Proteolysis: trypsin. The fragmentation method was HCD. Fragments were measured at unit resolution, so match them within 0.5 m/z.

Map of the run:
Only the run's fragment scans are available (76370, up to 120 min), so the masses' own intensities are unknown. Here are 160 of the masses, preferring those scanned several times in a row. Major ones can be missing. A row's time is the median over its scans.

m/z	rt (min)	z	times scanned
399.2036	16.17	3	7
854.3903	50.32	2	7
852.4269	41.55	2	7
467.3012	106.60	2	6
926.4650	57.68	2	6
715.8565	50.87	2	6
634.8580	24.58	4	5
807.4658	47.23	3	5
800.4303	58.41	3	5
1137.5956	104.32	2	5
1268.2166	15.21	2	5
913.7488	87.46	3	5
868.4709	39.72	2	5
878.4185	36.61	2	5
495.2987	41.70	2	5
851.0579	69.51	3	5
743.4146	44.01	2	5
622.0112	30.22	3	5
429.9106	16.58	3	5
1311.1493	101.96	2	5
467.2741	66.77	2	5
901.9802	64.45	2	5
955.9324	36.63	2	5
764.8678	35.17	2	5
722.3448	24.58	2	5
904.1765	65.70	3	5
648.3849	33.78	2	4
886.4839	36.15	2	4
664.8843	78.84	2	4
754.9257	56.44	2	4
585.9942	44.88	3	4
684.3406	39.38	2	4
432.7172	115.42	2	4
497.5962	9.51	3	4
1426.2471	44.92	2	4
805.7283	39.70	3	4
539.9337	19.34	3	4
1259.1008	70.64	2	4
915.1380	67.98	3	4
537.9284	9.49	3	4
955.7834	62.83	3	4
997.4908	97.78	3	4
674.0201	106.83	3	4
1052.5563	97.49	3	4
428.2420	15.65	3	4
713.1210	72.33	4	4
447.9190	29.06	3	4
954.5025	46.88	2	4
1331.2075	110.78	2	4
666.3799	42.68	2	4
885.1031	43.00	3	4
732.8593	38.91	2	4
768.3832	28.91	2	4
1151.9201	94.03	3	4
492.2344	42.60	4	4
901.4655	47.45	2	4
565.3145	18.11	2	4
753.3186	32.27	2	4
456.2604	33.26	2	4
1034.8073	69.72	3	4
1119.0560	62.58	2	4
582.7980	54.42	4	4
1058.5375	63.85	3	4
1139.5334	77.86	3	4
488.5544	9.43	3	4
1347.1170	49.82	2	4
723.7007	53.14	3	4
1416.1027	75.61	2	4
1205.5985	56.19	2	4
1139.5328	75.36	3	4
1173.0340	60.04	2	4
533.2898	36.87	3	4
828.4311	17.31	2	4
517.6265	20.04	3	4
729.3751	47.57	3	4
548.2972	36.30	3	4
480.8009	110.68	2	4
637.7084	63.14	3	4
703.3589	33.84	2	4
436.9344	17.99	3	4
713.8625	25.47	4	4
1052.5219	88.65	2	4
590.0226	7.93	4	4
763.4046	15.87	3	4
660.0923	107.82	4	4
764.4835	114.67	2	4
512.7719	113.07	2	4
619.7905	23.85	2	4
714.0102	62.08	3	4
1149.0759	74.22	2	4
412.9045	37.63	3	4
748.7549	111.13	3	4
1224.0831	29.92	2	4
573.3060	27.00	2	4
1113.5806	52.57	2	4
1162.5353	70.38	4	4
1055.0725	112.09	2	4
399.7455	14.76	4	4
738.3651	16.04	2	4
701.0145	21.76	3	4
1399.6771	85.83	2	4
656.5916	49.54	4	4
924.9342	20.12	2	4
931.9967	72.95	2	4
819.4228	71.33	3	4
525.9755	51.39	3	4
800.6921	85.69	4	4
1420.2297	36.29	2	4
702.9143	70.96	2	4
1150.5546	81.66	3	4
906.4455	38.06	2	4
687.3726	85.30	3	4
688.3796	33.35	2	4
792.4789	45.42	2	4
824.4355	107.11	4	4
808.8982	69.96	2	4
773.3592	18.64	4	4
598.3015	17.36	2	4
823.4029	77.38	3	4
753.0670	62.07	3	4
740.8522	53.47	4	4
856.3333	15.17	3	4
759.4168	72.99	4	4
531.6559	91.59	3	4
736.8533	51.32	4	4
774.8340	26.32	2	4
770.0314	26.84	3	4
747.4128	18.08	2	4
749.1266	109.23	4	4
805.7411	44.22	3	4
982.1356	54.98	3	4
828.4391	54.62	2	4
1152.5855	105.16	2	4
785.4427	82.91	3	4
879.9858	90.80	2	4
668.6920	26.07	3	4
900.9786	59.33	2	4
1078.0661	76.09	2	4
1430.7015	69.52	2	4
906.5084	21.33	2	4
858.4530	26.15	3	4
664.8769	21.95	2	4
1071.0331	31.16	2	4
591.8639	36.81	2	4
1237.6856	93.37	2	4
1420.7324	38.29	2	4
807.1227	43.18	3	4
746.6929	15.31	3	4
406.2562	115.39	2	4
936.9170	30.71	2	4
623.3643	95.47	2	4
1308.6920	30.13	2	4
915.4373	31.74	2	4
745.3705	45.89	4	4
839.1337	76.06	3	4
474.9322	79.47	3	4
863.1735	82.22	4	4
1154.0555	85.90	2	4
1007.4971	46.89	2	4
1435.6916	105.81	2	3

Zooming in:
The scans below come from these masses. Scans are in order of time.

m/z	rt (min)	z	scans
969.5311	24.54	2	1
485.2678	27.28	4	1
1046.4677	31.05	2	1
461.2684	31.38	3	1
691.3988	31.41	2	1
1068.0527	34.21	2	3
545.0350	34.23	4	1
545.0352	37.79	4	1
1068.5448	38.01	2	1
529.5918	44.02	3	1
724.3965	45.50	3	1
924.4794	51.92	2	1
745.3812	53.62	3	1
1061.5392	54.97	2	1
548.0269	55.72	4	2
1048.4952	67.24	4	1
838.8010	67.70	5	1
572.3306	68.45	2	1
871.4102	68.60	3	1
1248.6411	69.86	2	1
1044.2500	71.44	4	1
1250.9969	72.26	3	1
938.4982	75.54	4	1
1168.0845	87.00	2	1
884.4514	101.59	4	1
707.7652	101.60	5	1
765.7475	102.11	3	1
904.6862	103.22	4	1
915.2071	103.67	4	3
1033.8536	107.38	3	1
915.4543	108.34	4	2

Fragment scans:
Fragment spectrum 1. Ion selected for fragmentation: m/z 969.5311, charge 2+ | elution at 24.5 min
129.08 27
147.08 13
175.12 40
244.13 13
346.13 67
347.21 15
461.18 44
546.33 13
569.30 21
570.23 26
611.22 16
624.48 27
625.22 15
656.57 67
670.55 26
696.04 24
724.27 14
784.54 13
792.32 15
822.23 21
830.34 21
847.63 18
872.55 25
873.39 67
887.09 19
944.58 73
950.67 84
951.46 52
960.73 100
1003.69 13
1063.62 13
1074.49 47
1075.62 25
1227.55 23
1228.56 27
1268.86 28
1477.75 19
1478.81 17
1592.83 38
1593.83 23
Call: RQPAVAESVVAQIKDGNR
Confidence in the match: tentative, 60%
Other possibilities: other (tentative, 40%)
Explained peaks: a1+ = 129.08, y1+ = 175.12, y3+ = 346.13, y4+ = 461.18, b8-NH3+ = 822.23, y7+ = 830.34, precursor-H2O++ = 960.73, b14+ = 1477.75, b14+ isotope = 1478.81, b15+ = 1592.83, b15+ isotope = 1593.83

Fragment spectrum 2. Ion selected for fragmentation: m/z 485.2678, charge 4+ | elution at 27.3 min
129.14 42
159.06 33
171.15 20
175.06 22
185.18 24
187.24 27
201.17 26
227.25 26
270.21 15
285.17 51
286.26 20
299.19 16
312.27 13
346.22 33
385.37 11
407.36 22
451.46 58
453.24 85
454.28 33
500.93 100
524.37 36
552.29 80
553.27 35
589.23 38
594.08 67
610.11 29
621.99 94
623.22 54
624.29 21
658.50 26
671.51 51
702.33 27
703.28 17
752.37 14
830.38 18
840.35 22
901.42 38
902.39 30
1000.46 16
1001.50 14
Call: RQPAVAESVVAQIKDGNR
Confidence in the match: confident, 99%
Explained peaks: a1+ = 129.14, y1+ = 175.06, b4++ = 227.25, b2+ = 285.17, b6++ = 312.27, y3+ = 346.22, y8++ = 451.46, b4+ = 453.24, b4+ isotope = 454.28, y9++ = 500.93, b5+ = 552.29, b5+ isotope = 553.27, y5+ = 589.23, y11++ = 594.08, y12++ = 658.50, y6+ = 702.33, b7+ = 752.37, y7+ = 830.38, y8+ = 901.42, y9+ = 1000.46

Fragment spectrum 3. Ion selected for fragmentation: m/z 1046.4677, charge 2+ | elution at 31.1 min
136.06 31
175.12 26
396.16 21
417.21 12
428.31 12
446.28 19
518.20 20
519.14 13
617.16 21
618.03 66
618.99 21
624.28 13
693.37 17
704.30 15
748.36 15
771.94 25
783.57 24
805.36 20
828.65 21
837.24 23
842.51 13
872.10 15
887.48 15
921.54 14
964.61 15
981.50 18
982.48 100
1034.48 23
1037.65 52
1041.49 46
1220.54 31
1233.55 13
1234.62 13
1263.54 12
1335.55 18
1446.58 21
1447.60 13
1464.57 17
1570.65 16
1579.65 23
Call: YSYVDEN(+0.98)GETKTWTGQGR
Confidence in the match: confident, 99%
Explained peaks: y1+ = 175.12, b3-H2O+ = 396.16, y4+ = 417.21, y5+ = 518.20, y6+ = 704.30, y7+ = 805.36, y16++ = 921.54, y9+ = 1034.48, precursor-H2O++ = 1037.65, y11+ = 1220.54, y12+ = 1335.55, y13-H2O+ = 1446.58, y13+ = 1464.57, y14+ = 1579.65

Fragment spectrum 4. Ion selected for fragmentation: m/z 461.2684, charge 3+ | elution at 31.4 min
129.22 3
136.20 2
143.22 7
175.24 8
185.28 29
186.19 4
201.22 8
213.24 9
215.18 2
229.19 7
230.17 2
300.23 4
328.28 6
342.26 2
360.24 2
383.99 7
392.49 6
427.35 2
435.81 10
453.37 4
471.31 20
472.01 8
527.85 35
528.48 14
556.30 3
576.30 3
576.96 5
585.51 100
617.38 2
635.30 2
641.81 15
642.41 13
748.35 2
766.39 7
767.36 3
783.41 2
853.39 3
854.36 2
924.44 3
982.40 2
Call: VLDLASPIGRGQR
Confidence in the match: confident, 99%
Explained peaks: y1+ = 175.24, a2+ = 185.28, b2+ = 213.24, b3+ = 328.28, y3+ = 360.24, y7++ = 392.49, y8++ = 435.81, y9++ = 471.31, y10++ = 527.85, y5-NH3+ = 556.30, y11++ = 585.51, y12++ = 641.81, y7+ = 783.41

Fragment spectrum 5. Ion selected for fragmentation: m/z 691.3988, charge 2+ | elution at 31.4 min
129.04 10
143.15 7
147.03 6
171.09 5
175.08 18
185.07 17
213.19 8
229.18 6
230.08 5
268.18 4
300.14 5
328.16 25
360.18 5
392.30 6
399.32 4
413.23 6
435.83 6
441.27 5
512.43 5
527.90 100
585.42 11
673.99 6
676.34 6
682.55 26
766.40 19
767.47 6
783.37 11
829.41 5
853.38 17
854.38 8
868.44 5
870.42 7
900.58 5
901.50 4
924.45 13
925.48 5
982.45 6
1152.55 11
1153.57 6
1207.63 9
Same neutral mass as scan 4, in a different charge state and at about the same time. The peaks in common include scan 4's b3+, y1+, y3+, y7+, y7++, y8++, y10++ and y11++.
Call: VLDLASPIGRGQR
Confidence in the match: confident, 99%
Explained peaks: y1+ = 175.08, a2+ = 185.07, b2+ = 213.19, a3+ = 300.14, b3+ = 328.16, y3+ = 360.18, y7++ = 392.30, a4+ = 413.23, y8++ = 435.83, b4+ = 441.27, y10++ = 527.90, y11++ = 585.42, precursor-H2O++ = 682.55, y7-NH3+ = 766.40, y7-NH3+ isotope = 767.47, y7+ = 783.37, y8-NH3+ = 853.38, y8-NH3+ isotope = 854.38, y8+ = 870.42, y9-NH3+ = 924.45, y9-NH3+ isotope = 925.48, y11-NH3+ = 1152.55, y11-NH3+ isotope = 1153.57, b12+ = 1207.63

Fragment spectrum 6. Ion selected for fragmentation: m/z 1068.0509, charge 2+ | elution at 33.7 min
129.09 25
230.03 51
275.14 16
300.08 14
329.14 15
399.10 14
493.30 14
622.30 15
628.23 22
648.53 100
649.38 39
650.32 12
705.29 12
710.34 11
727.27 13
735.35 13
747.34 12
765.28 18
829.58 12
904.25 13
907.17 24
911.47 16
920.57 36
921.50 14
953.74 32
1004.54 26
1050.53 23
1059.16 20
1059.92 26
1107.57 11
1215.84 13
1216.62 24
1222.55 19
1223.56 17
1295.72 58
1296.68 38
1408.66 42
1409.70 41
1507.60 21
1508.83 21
Call: TQVNNAVSVDEKDIEAFKK
Confidence in the match: confident, 99%
Explained peaks: y1-H2O+ = 129.09, b2+ = 230.03, y2+ = 275.14, b3+ = 329.14, y4+ = 493.30, y5+ = 622.30, b6+ = 628.23, y12++ = 705.29, b7-NH3+ = 710.34, b7+ = 727.27, y6+ = 735.35, y17++ = 953.74, precursor-H2O++ = 1059.16, precursor-NH3++ = 1059.92, y9+ = 1107.57, y10+ = 1222.55, y10+ isotope = 1223.56, y12+ = 1408.66, y12+ isotope = 1409.70, y13+ = 1507.60

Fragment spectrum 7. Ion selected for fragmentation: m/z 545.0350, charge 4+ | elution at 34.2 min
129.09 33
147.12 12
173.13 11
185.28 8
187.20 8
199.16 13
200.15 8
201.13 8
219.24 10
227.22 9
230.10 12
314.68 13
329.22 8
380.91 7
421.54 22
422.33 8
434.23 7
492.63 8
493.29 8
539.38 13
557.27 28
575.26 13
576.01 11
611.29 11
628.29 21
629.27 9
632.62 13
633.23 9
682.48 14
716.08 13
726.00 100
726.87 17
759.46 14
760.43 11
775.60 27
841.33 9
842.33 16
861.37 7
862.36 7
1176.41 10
Against scan 6, this peptide measures about 42.02 Da heavier. The peaks in common include that scan's b2+, b3+, b6+ and y4+. Shifted by that mass, divided by the ion's charge: that scan's y12++ to 726.00.
Call: TQVNNAVSVDEK(+42.01)DIEAFKK
Confidence in the match: leaning, 80%
Other possibilities: other (doubtful, 20%)
Explained peaks: y1-H2O+ = 129.09, y1+ = 147.12, b2+ = 230.10, b6++ = 314.68, b3+ = 329.22, y4+ = 493.29, b5-H2O+ = 539.38, b5+ = 557.27, y9++ = 575.26, b6-NH3+ or y16-H2O+++ = 611.29, b6+ = 628.29, b6+ isotope = 629.27, y10++ = 633.23, y11++ = 682.48, y12++ = 726.00, y13++ = 775.60

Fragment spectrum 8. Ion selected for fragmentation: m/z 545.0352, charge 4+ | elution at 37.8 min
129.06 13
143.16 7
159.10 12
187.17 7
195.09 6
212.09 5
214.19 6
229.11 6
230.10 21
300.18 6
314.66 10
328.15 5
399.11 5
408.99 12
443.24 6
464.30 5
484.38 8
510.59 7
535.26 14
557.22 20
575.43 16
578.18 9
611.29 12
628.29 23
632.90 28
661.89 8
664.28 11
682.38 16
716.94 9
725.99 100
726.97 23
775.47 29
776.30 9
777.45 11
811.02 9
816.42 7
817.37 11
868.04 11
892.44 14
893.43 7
Against scan 6, this peptide measures about 42.02 Da heavier. The peaks in common include scan 6's b2+ and b6+. Shifted by that mass, divided by the ion's charge: scan 6's y4+ to 535.26, y5+ to 664.28, y6+ to 777.45, y12++ to 725.99.
Call: TQVNNAVSVDEKDIEAFK(+42.01)K
Confidence in the match: fairly confident, 90%
Explained peaks: y1-H2O+ = 129.06, y2++ = 159.10, b2-H2O+ = 212.09, b2+ = 230.10, y2-NH3+ = 300.18, b6++ = 314.66, b4+ = 443.24, y3+ = 464.30, y12+++ = 484.38, y4+ = 535.26, b5+ = 557.22, y9++ = 575.43, b6+ = 628.29, y10++ = 632.90, y5+ = 664.28, y11++ = 682.38, y12-H2O++ = 716.94, y12++ = 725.99, y13++ = 775.47, y6+ = 777.45, y14++ = 811.02, y15++ = 868.04, y7+ = 892.44, y7+ isotope = 893.43

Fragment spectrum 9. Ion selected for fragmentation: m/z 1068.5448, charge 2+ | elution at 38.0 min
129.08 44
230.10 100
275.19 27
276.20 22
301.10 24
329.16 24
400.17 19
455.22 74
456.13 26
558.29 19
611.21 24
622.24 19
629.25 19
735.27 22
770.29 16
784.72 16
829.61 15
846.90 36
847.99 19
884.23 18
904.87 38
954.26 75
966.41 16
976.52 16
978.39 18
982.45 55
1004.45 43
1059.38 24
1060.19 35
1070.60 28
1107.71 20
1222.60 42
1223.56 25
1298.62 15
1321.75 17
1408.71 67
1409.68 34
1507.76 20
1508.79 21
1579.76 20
Relative to scan 6, this peptide measures about 0.99 Da heavier. Shared peaks include that scan's b3+, y2+, y5+, y6+, y9+, y10+, y12+ and y13+.
Call: TQVN(+0.98)NAVSVDEKDIEAFKK
Confidence in the match: leaning, 80%
Other possibilities: TQVNN(+0.98)AVSVDEKDIEAFKK (doubtful, 15%)
Same sequence; the site is what is uncertain.
Explained peaks for the leading candidate: y1-H2O+ = 129.08, b2+ = 230.10, y2+ = 275.19, a3+ = 301.10, b3+ = 329.16, b5+ = 558.29, b6-H2O+ = 611.21, y5+ = 622.24, b6+ = 629.25, y6+ = 735.27, y15++ = 846.90, y16++ = 904.87, y17++ = 954.26, y8+ = 978.39, precursor-H2O++ = 1059.38, y9+ = 1107.71, y10+ = 1222.60, y10+ isotope = 1223.56, y11+ = 1321.75, y12+ = 1408.71, y12+ isotope = 1409.68, y13+ = 1507.76, y13+ isotope = 1508.79

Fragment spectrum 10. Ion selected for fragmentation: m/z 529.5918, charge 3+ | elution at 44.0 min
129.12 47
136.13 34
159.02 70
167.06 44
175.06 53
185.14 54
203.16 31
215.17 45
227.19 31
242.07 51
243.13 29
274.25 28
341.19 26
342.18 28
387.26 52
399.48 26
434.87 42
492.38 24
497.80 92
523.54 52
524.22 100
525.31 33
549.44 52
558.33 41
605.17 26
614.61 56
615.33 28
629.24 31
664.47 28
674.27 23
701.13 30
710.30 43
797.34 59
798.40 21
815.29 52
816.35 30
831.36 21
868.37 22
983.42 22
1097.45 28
Call: QMVMNDASWHLVR
Confidence in the match: confident, 99%
Explained peaks: Imm-W = 159.02, y1+ = 175.06, y2+ = 274.25, y3+ = 387.26, y6++ = 399.48, y7++ = 434.87, y8++ = 492.38, precursor-H2O+++ = 523.54, y4+ = 524.22, y4+ isotope = 525.31, y9++ = 549.44, y10++ = 614.61, y11++ = 664.47, b6-H2O+ = 701.13, y5+ = 710.30, y6+ = 797.34, y6+ isotope = 798.40, y7+ = 868.37, y8+ = 983.42, y9+ = 1097.45

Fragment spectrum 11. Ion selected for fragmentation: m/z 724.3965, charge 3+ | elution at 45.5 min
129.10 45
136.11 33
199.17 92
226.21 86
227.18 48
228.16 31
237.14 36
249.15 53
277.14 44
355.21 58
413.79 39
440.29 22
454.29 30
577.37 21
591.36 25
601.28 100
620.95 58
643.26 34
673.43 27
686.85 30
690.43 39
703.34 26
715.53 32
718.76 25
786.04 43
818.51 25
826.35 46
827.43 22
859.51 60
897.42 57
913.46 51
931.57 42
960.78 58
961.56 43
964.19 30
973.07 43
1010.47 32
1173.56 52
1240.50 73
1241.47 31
Call: IIQVHVKIPDDSPQPKLDE
Confidence in the match: confident, 99%
Explained peaks: a2+ = 199.17, b3+ = 355.21, y7++ = 413.79, b4+ = 454.29, b5+ = 591.36, y5+ = 601.28, y11++ = 620.95, b12++ or b6-NH3+ = 673.43, y18+++ = 686.85, b6+ = 690.43, precursor-H2O+++ = 718.76, b14++ = 786.04, b7+ = 818.51, y7+ = 826.35, y7+ isotope = 827.43, y15++ = 859.51, y8+ = 913.46, b8+ = 931.57, y17-H2O++ = 964.19, y17++ = 973.07, y11+ = 1240.50, y11+ isotope = 1241.47

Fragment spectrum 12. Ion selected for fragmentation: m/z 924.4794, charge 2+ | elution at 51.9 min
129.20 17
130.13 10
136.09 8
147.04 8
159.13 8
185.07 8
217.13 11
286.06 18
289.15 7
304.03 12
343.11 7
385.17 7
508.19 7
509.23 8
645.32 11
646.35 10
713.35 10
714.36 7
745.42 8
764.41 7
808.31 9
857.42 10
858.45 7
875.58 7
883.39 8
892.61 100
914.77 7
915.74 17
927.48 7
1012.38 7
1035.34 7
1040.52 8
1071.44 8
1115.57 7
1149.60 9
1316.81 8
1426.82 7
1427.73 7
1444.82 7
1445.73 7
Call: VSRPSADTIIGELSGM(+15.99)AK
Confidence in the match: fairly confident, 90%
Explained peaks: y1-H2O+ = 129.20, y1+ = 147.04, a2+ = 159.13, b3+ = 343.11, y5+ or b5-H2O+ = 509.23, b7+ = 713.35, y8+ = 808.31, precursor-H2O++ = 915.74, b9+ = 927.48, b10+ = 1040.52, b14+ = 1426.82, b14+ isotope = 1427.73

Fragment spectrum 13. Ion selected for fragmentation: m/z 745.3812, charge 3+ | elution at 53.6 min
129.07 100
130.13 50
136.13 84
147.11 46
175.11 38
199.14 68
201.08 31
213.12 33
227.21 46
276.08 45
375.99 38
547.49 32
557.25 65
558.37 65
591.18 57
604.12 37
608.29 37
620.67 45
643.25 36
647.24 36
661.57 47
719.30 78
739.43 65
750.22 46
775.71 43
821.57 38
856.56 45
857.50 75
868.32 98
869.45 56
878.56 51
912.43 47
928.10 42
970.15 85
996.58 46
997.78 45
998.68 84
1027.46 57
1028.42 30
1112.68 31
Call: RDATFKPDYLDGLVMHVEK
Confidence in the match: confident, 99%
Explained peaks: a1+ or y1-H2O+ = 129.07, Imm-Y = 136.13, y1+ = 147.11, y2+ = 276.08, b5+ = 591.18, b10++ = 604.12, y5+ = 643.25, b6+ = 719.30, precursor-H2O+++ = 739.43, y8+ = 912.43, y9+ = 1027.46, y9+ isotope = 1028.42

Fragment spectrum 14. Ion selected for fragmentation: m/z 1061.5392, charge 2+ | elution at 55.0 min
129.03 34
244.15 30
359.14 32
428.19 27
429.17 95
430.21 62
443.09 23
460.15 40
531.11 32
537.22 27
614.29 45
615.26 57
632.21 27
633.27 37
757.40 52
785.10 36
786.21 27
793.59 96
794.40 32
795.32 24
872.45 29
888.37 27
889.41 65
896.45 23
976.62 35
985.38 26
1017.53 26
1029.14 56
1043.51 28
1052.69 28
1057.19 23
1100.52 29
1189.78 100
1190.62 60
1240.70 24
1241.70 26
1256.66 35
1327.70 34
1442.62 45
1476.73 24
Call: TSLSYKDAGVDIDAGNALVGR
Confidence in the match: fairly confident, 90%
Explained peaks: y8+ = 757.40, b7+ = 795.32, y9+ = 872.45, b18++ = 896.45, y10+ = 985.38, precursor-H2O++ = 1052.69, y11+ = 1100.52, y13+ = 1256.66, y14+ = 1327.70, y15+ = 1442.62, b15-NH3+ = 1476.73

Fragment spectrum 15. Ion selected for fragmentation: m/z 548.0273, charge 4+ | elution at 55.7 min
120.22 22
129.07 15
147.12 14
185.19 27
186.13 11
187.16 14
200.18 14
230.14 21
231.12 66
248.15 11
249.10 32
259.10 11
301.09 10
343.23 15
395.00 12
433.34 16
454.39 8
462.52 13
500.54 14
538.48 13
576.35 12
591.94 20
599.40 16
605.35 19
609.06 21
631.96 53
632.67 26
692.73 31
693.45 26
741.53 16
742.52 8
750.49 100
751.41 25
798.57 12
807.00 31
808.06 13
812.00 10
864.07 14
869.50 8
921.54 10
Call: EFADNLDSDFKVRQYLTK
Confidence in the match: confident, 99%
Explained peaks: Imm-F = 120.22, y1-H2O+ = 129.07, y1+ = 147.12, y2-H2O+ = 230.14, y2-NH3+ = 231.12, y2+ = 248.15, a2+ = 249.10, b2-H2O+ = 259.10, y3-H2O+ = 343.23, y7++ = 454.39, y11+++ = 462.52, y13+++ = 538.48, y9++ = 591.94, y11++ = 692.73, y12-H2O++ = 741.53, y12++ = 750.49, y13++ = 807.00, y14++ = 864.07, y15++ = 921.54

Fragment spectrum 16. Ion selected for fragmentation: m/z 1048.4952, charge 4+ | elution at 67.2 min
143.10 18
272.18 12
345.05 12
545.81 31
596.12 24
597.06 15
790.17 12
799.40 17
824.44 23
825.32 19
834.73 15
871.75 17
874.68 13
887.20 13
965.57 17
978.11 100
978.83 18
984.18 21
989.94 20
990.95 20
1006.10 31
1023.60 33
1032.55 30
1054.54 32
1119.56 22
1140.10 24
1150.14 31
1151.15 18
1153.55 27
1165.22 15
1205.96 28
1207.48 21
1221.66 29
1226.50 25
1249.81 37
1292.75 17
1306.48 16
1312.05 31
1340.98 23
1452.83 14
Call: VASGEAGGITQHIGAYHVETEN(+0.98)GMITFLDTPGHAAFTSM(+15.99)R
Confidence in the match: tentative, 60%
Other possibilities: VASGEAGGITQHIGAYHVETENGMITFLDTPGHAAFTSM(+15.99)R with an M+1 precursor (doubtful, 5%); other (doubtful, 35%)
Deamidation and a 13C precursor both add about 1 Da.
Explained peaks for the leading candidate: a2+ = 143.10, y10++ = 545.81, y7+ = 799.40, y15++ = 834.73, b20++ = 989.94, y27+++ = 990.95, b21++ = 1054.54, b24++ = 1205.96, y33+++ = 1207.48, b13+ = 1221.66, y34+++ = 1226.50, y12+ = 1306.48, y37+++ = 1312.05, y38+++ = 1340.98

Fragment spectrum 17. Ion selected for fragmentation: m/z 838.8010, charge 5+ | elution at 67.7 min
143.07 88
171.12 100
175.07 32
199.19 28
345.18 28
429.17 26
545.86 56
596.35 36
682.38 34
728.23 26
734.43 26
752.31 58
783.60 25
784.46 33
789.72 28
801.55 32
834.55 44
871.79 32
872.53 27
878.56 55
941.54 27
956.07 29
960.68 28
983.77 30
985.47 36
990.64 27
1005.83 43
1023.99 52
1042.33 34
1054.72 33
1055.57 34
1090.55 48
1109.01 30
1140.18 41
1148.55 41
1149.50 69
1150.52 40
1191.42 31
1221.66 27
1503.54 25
Call: VASGEAGGITQHIGAYHVETENGMITFLDTPGHAAFTSM(+15.99)R
Confidence in the match: fairly confident, 90%
Explained peaks: a2+ = 143.07, b2+ = 171.12, y1+ = 175.07, y11++ = 596.35, y6+ = 728.23, y15++ = 834.55, b21++ = 1054.72, y10+ = 1090.55, b23++ = 1140.18, y11+ = 1191.42, b13+ or y22++ = 1221.66

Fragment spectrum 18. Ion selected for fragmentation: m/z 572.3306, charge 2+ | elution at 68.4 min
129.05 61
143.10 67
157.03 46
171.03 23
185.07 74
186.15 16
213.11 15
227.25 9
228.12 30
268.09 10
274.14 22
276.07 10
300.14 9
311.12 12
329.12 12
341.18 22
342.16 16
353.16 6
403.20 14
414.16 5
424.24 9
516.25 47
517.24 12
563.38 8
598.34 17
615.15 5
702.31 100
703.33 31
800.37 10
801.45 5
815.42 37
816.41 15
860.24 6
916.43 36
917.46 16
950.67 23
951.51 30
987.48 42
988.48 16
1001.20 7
Call: GVATLWLEVR
Confidence in the match: confident, 99%
Explained peaks: a2+ = 129.05, b2+ = 157.03, b3+ = 228.12, y2+ = 274.14, b4-H2O+ = 311.12, b4+ = 329.12, y3+ = 403.20, a5+ = 414.16, b5-H2O+ = 424.24, y4+ = 516.25, y4+ isotope = 517.24, precursor-H2O++ = 563.38, y5+ = 702.31, y5+ isotope = 703.33, y6+ = 815.42, y6+ isotope = 816.41, y7+ = 916.43, y7+ isotope = 917.46, b9-H2O+ = 951.51, y8+ = 987.48, y8+ isotope = 988.48

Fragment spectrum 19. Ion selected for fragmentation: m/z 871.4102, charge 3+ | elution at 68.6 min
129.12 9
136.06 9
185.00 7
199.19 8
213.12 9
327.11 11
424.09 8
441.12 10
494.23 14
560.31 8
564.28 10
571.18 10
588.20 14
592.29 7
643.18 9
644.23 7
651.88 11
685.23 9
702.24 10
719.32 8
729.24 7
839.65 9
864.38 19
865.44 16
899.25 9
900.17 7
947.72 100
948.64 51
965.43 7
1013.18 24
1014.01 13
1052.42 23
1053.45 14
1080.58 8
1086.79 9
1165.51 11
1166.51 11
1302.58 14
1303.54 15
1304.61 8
Call: PDNNFMPGAGPLVHLSTPSADMSTR
Confidence in the match: confident, 99%
Explained peaks: a2+ = 185.00, b2+ = 213.12, b3+ = 327.11, b4-NH3+ = 424.09, b4+ = 441.12, y4+ = 494.23, a5+ = 560.31, b5-NH3+ = 571.18, b5+ = 588.20, y5-NH3+ = 592.29, y12++ = 651.88, b6-NH3+ = 702.24, b6+ = 719.32, y8+ = 864.38, y18++ = 899.25, y19++ = 947.72, y9+ = 965.43, y20++ = 1013.18, y10+ = 1052.42, y10+ isotope = 1053.45, y21++ = 1086.79, y11+ = 1165.51, y12+ = 1302.58

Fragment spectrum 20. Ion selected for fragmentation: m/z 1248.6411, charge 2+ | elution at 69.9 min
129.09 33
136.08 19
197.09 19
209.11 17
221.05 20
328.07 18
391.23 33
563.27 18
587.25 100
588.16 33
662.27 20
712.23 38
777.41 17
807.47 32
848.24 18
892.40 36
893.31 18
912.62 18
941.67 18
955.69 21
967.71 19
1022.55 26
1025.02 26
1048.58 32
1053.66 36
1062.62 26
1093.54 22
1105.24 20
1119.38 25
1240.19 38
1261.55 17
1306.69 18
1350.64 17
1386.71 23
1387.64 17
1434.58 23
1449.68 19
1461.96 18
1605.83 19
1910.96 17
Call: GYVKDVDDGLKAAEEVGYPVMIK
Confidence in the match: confident, 99%
Explained peaks: y1-H2O+ = 129.09, Imm-Y = 136.08, b2+ = 221.05, y3+ = 391.23, b5+ = 563.27, y5+ = 587.25, y5+ isotope = 588.16, b6+ = 662.27, b7+ = 777.41, y7+ = 807.47, b8+ = 892.40, b8+ isotope = 893.31, b18++ = 955.69, y18++ = 967.71, y19++ = 1025.02, b20++ = 1053.66, b10+ = 1062.62, b12+ = 1261.55, y12+ = 1306.69, y13+ = 1434.58

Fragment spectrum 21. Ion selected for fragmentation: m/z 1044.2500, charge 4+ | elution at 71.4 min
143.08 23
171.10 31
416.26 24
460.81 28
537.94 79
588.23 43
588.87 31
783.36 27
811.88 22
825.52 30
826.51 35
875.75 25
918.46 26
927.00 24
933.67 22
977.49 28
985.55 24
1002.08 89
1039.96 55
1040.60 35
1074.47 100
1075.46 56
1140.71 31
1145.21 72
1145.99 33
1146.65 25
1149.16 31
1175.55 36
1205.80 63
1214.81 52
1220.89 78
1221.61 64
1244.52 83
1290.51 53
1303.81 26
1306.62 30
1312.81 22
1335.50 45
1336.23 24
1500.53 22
Against scan 17, the neutral mass is about 16.00 Da lighter. Recurring here: that scan's b2+. Moved by the same mass, divided by the ion's charge: scan 17's y10+ to 1074.47, y11+ to 1175.55, y11++ to 588.23, y15++ to 826.51.
Call: VASGEAGGITQHIGAYHVETENGMITFLDTPGHAAFTSMR
Confidence in the match: fairly confident, 90%
Explained peaks: a2+ = 143.08, b2+ = 171.10, a5+ = 416.26, y8++ = 460.81, y10++ = 537.94, y11++ = 588.23, y7+ = 783.36, b17++ = 825.52, y15++ = 826.51, b26+++ = 875.75, y9+ = 977.49, y27+++ = 985.55, precursor-H2O++++ = 1039.96, y10+ = 1074.47, y10+ isotope = 1075.46, y31+++ = 1145.21, y21++ = 1149.16, y11+ = 1175.55, b24++ = 1205.80, y34+++ = 1220.89, b13+ = 1221.61, y35+++ = 1244.52, y12+ = 1290.51, b26-H2O++ = 1303.81, y37+++ = 1306.62, b26++ = 1312.81, y38+++ = 1335.50, b29++ = 1500.53

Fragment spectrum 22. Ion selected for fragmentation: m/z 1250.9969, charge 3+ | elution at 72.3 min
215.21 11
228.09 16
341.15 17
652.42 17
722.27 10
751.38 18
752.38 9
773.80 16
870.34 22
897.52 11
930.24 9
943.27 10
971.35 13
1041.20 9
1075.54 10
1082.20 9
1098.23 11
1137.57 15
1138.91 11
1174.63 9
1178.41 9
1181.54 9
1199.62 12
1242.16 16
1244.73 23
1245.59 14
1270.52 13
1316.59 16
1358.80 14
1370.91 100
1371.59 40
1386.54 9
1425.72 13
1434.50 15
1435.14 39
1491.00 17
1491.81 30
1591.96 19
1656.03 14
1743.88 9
Call: VQLVETVIKPALANGTWVIGDRHDLSTQAYQGGGR with an M+1 precursor
Confidence in the match: tentative, 40%
Other possibilities: VQLVETVIKPALAN(+0.98)GTWVIGDRHDLSTQAYQGGGR (doubtful, 25%); other (doubtful, 35%)
Deamidation and a 13C precursor both add about 1 Da.
Explained peaks for the leading candidate: y2-NH3+ = 215.21, b2+ = 228.09, b3+ = 341.15, b6-H2O+ = 652.42, b7-H2O+ = 751.38, y11+ or y21++ = 1137.57, b22++ = 1181.54, precursor-H2O+++ = 1244.73, y26++ = 1370.91, y13-H2O+ = 1371.59, y27-H2O++ = 1425.72, y27++ = 1435.14, y28++ = 1491.00, y31++ = 1656.03

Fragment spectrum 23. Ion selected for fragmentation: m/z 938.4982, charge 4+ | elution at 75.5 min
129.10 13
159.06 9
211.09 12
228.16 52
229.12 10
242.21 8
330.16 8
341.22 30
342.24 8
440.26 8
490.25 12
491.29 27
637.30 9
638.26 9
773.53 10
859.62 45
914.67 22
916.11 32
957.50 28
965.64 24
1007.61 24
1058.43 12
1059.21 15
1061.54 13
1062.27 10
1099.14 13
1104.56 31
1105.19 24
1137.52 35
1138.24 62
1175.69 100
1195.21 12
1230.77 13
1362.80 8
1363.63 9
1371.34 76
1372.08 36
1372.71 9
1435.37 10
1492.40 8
Call: VQLVETVIKPALAN(+0.98)GTWVIGDRHDLSTQAYQGGGR
Confidence in the match: doubtful, 35%
Other possibilities: other (leaning, 65%)
Explained peaks: Imm-W = 159.06, b2-NH3+ = 211.09, b2+ = 228.16, b3+ = 341.22, b4+ = 440.26, y6+ = 637.30, y14++ = 773.53, y16++ = 859.62, y26+++ = 914.67, y17++ = 916.11, y27+++ = 957.50, y18++ = 965.64, y19++ = 1058.43, y30+++ = 1061.54, y31+++ = 1104.56, y11+ or y21++ = 1137.52, y33+++ = 1175.69, y22++ = 1195.21, y23++ = 1230.77, b13+ = 1362.80, y26++ = 1371.34, y13-NH3+ = 1372.71, y27++ = 1435.37

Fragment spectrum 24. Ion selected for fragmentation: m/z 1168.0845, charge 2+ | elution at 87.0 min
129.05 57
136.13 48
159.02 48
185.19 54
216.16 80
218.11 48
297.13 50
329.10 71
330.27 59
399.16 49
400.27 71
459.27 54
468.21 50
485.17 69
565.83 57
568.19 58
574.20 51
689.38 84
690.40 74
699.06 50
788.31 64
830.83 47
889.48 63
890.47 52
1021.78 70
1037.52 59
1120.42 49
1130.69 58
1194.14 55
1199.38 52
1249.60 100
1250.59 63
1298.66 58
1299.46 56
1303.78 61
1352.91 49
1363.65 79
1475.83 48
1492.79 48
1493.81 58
Call: LASQLSGWELN(+0.98)VM(+15.99)TVDDLQAK
Confidence in the match: tentative, 55%
Other possibilities: LASQLSGWELNVM(+15.99)TVDDLQAK with an M+1 precursor (doubtful, 15%); other (doubtful, 30%)
Deamidation and a 13C precursor both add about 1 Da.
Explained peaks for the leading candidate: y1-H2O+ = 129.05, Imm-W = 159.02, b2+ = 185.19, y2+ = 218.11, b4+ = 400.27, y4+ = 459.27, y10++ = 568.19, y5+ = 574.20, y6+ = 689.38, y7+ = 788.31, y8+ = 889.48, y11+ = 1250.59, y12+ = 1363.65, y13+ = 1492.79

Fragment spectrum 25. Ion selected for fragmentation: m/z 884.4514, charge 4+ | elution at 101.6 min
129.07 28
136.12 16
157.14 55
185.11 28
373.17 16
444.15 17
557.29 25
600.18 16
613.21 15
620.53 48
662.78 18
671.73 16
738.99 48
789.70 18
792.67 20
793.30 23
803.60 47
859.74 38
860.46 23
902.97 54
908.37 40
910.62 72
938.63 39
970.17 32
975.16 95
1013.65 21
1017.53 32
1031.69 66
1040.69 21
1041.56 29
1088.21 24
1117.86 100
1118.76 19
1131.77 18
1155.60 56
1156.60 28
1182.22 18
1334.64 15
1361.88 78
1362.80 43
Call: AIDDAAAGKPFDTSLLETLEGLAHRGYTEGFLR
Confidence in the match: confident, 99%
Explained peaks: Imm-Y = 136.12, a2+ or y1-H2O+ = 157.14, b2+ = 185.11, b6+ = 557.29, y13++ = 738.99, y14++ = 803.60, y24+++ = 908.37, y16++ or b10+ = 910.62, b27+++ = 938.63, y26+++ = 970.17, y17++ = 975.16, y28+++ = 1017.53, y18++ = 1031.69, y19++ = 1088.21, y31+++ = 1117.86, y20++ = 1131.77, y32+++ or b12-NH3+ = 1155.60, y21++ = 1182.22, y24++ = 1361.88

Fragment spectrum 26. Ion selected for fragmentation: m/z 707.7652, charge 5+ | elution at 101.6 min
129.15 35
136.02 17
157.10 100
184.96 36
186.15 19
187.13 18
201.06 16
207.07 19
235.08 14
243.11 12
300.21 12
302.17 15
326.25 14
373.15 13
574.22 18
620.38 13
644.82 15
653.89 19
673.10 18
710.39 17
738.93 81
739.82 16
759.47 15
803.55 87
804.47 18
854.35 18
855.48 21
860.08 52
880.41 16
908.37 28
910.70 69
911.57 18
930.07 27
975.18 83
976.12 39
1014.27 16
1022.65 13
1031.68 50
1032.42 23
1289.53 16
Same neutral mass as scan 25, at another charge and at about the same time. Shared peaks include that scan's b2+, y13++, y14++, y17++, y18++ and y24+++.
Call: AIDDAAAGKPFDTSLLETLEGLAHRGYTEGFLR
Confidence in the match: fairly confident, 90%
Explained peaks: Imm-Y = 136.02, a2+ or y1-H2O+ = 157.10, b2+ = 184.96, b3+ = 300.21, y11++ = 653.89, y12++ = 710.39, y13++ = 738.93, y14++ = 803.55, y15++ = 860.08, y24+++ = 908.37, y16++ = 910.70, y17++ = 975.18, y18-H2O++ = 1022.65, y18++ = 1031.68, y11-NH3+ = 1289.53

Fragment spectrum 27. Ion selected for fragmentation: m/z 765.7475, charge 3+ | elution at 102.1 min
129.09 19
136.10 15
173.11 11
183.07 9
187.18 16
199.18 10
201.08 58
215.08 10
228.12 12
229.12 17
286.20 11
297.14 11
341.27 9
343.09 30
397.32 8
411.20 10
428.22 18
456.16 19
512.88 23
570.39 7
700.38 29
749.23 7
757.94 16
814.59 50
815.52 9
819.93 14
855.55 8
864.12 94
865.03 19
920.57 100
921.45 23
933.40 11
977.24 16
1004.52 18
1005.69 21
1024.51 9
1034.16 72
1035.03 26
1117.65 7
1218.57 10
Call: DLGGLIVIDFIDMTPVRHQR
Confidence in the match: confident, 99%
Explained peaks: a2+ = 201.08, b2+ = 229.12, b3+ = 286.20, b4+ = 343.09, a5+ = 428.22, b5+ = 456.16, y8++ = 512.88, y11++ = 700.38, y12++ = 757.94, y13++ = 814.59, y14++ = 864.12, y15++ = 920.57, y16++ = 977.24, y17++ = 1005.69, y8+ = 1024.51, y18++ = 1034.16

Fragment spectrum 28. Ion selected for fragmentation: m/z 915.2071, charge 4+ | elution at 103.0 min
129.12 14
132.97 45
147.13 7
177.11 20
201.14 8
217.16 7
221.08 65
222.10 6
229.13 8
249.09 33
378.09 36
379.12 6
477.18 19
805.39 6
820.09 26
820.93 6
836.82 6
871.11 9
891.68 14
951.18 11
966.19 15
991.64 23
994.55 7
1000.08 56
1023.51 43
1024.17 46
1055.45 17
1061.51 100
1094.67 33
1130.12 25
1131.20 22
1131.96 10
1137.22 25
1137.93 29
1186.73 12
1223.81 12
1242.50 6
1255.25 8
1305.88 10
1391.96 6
Call: TFEVLATNGDTHLGGEDFDSRLINYLVEEFKK
Confidence in the match: confident, 99%
Explained peaks: y1-H2O+ = 129.12, y1+ = 147.13, a2+ = 221.08, b2+ = 249.09, b3+ = 378.09, b3+ isotope = 379.12, b4+ = 477.18, y13++ = 820.09, y22+++ or b17-NH3++ = 871.11, y15++ = 951.18, y25+++ = 966.19, y26+++ = 1000.08, y27+++ = 1023.51, y8+ = 1055.45, y28+++ = 1061.51, y29+++ = 1094.67, y19++ = 1130.12, y30+++ = 1137.22, y20++ = 1186.73, y21++ = 1255.25, y22++ = 1305.88, y24++ = 1391.96

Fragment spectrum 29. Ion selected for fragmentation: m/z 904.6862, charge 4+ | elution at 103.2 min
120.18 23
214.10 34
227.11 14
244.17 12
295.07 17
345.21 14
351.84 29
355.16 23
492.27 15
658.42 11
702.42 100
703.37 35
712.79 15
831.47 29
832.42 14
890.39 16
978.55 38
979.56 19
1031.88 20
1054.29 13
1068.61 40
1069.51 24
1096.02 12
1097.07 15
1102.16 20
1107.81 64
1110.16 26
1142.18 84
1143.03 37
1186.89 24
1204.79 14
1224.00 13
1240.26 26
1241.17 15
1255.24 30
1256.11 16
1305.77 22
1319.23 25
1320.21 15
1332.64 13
Call: FM(+15.99)NLAFQHMADTAERLNEFPEQFEPLFGLR with an M+1 precursor
Confidence in the match: fairly confident, 90%
Explained peaks: Imm-F = 120.18, b2+ = 295.07, y3+ = 345.21, y6++ = 351.84, y4+ = 492.27, y6+ = 702.42, y6+ isotope = 703.37, b18+++ or b12++ = 712.79, y7+ = 831.47, y7+ isotope = 832.42, b15++ = 890.39, y8+ = 978.55, y8+ isotope = 979.56, y26+++ = 1031.88, b18++ = 1068.61, y28+++ = 1107.81, b28+++ = 1110.16, b19++ = 1142.18, y20++ = 1204.79, y21++ = 1240.26, b21++ = 1255.24, y22++ = 1305.77, b22++ = 1319.23, y11+ = 1332.64

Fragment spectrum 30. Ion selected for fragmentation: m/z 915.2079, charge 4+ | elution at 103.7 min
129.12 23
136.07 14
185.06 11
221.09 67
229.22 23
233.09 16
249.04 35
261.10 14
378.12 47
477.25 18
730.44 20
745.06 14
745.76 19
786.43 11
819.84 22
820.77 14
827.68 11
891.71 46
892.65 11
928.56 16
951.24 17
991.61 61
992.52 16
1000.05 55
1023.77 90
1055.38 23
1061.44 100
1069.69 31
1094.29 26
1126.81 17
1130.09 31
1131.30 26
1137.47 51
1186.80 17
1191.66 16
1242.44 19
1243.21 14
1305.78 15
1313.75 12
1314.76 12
The same precursor as scan 28. The peaks in common include that scan's y19++, y20++, y22++, y26+++, y27+++, y28+++, y29+++ and y30+++.
Call: TFEVLATNGDTHLGGEDFDSRLINYLVEEFKK
Confidence in the match: fairly confident, 90%
Explained peaks: y1-H2O+ = 129.12, Imm-Y = 136.07, a2+ = 221.09, b2+ = 249.04, b3+ = 378.12, b4+ = 477.25, y13++ = 819.84, y15++ = 951.24, y26+++ = 1000.05, y27+++ = 1023.77, y8+ = 1055.38, y28+++ = 1061.44, y29+++ = 1094.29, y19++ = 1130.09, y30+++ = 1137.47, y20++ = 1186.80, y22++ = 1305.78

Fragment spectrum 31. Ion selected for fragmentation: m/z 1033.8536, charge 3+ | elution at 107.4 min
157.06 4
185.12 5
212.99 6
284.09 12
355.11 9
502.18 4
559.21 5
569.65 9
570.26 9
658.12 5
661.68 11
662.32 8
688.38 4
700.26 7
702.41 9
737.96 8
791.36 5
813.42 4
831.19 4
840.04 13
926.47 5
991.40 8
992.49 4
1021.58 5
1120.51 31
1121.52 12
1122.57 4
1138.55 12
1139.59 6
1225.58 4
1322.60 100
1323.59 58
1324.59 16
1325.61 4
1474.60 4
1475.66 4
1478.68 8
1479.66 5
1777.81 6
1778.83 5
Call: no reliable match

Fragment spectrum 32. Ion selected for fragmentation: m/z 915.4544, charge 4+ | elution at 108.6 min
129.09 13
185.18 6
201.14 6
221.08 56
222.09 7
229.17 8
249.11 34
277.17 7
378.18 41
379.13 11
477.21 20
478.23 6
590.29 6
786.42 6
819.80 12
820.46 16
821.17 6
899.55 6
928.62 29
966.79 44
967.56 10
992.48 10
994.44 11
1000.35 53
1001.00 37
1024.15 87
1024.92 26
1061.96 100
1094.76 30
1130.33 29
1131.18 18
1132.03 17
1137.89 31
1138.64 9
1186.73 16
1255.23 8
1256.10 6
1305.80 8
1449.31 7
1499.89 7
Call: TFEVLATN(+0.98)GDTHLGGEDFDSRLINYLVEEFKK
Confidence in the match: tentative, 40%
Other possibilities: TFEVLATNGDTHLGGEDFDSRLIN(+0.98)YLVEEFKK (doubtful, 20%); other (tentative, 40%)
Same sequence; the site is what is uncertain.
Explained peaks for the leading candidate: y1-H2O+ = 129.09, a2+ = 221.08, b2+ = 249.11, b3+ = 378.18, b3+ isotope = 379.13, b4+ = 477.21, b4+ isotope = 478.23, b5+ = 590.29, y13++ = 820.46, y25+++ = 966.79, y26+++ = 1000.35, y27+++ = 1024.15, y28+++ = 1061.96, y29+++ = 1094.76, y19++ = 1130.33, y30+++ = 1137.89, y20++ or y31+++ = 1186.73, y21++ = 1255.23, y22++ = 1305.80, y25++ = 1449.31, y26++ = 1499.89

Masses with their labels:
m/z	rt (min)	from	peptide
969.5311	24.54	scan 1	RQPAVAESVVAQIKDGNR (uncertain)
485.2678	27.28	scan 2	RQPAVAESVVAQIKDGNR
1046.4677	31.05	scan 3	YSYVDEN(+0.98)GETKTWTGQGR
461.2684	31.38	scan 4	VLDLASPIGRGQR
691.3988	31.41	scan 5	VLDLASPIGRGQR
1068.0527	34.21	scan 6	TQVNNAVSVDEKDIEAFKK
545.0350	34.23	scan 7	TQVNNAVSVDEK(+42.01)DIEAFKK (uncertain)
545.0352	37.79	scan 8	TQVNNAVSVDEKDIEAFK(+42.01)K
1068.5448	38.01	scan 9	TQVN(+0.98)NAVSVDEKDIEAFKK (site uncertain)
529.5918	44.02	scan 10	QMVMNDASWHLVR
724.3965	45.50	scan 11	IIQVHVKIPDDSPQPKLDE
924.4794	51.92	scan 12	VSRPSADTIIGELSGM(+15.99)AK
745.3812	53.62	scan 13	RDATFKPDYLDGLVMHVEK
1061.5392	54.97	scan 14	TSLSYKDAGVDIDAGNALVGR
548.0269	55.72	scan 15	EFADNLDSDFKVRQYLTK
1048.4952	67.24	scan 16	VASGEAGGITQHIGAYHVETEN(+0.98)GMITFLDTPGHAAFTSM(+15.99)R (uncertain)
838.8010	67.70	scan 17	VASGEAGGITQHIGAYHVETENGMITFLDTPGHAAFTSM(+15.99)R
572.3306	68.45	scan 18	GVATLWLEVR
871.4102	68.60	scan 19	PDNNFMPGAGPLVHLSTPSADMSTR
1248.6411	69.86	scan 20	GYVKDVDDGLKAAEEVGYPVMIK
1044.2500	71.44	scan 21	VASGEAGGITQHIGAYHVETENGMITFLDTPGHAAFTSMR
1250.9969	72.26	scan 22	VQLVETVIKPALANGTWVIGDRHDLSTQAYQGGGR with an M+1 precursor (only a guess)
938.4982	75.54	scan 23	VQLVETVIKPALAN(+0.98)GTWVIGDRHDLSTQAYQGGGR (only a guess)
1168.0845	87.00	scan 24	LASQLSGWELN(+0.98)VM(+15.99)TVDDLQAK (uncertain)
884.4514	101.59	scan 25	AIDDAAAGKPFDTSLLETLEGLAHRGYTEGFLR
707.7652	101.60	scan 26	AIDDAAAGKPFDTSLLETLEGLAHRGYTEGFLR
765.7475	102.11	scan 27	DLGGLIVIDFIDMTPVRHQR
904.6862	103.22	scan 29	FM(+15.99)NLAFQHMADTAERLNEFPEQFEPLFGLR with an M+1 precursor
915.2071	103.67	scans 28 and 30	TFEVLATNGDTHLGGEDFDSRLINYLVEEFKK
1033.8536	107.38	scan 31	unknown
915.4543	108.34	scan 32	TFEVLATN(+0.98)GDTHLGGEDFDSRLINYLVEEFKK (only a guess)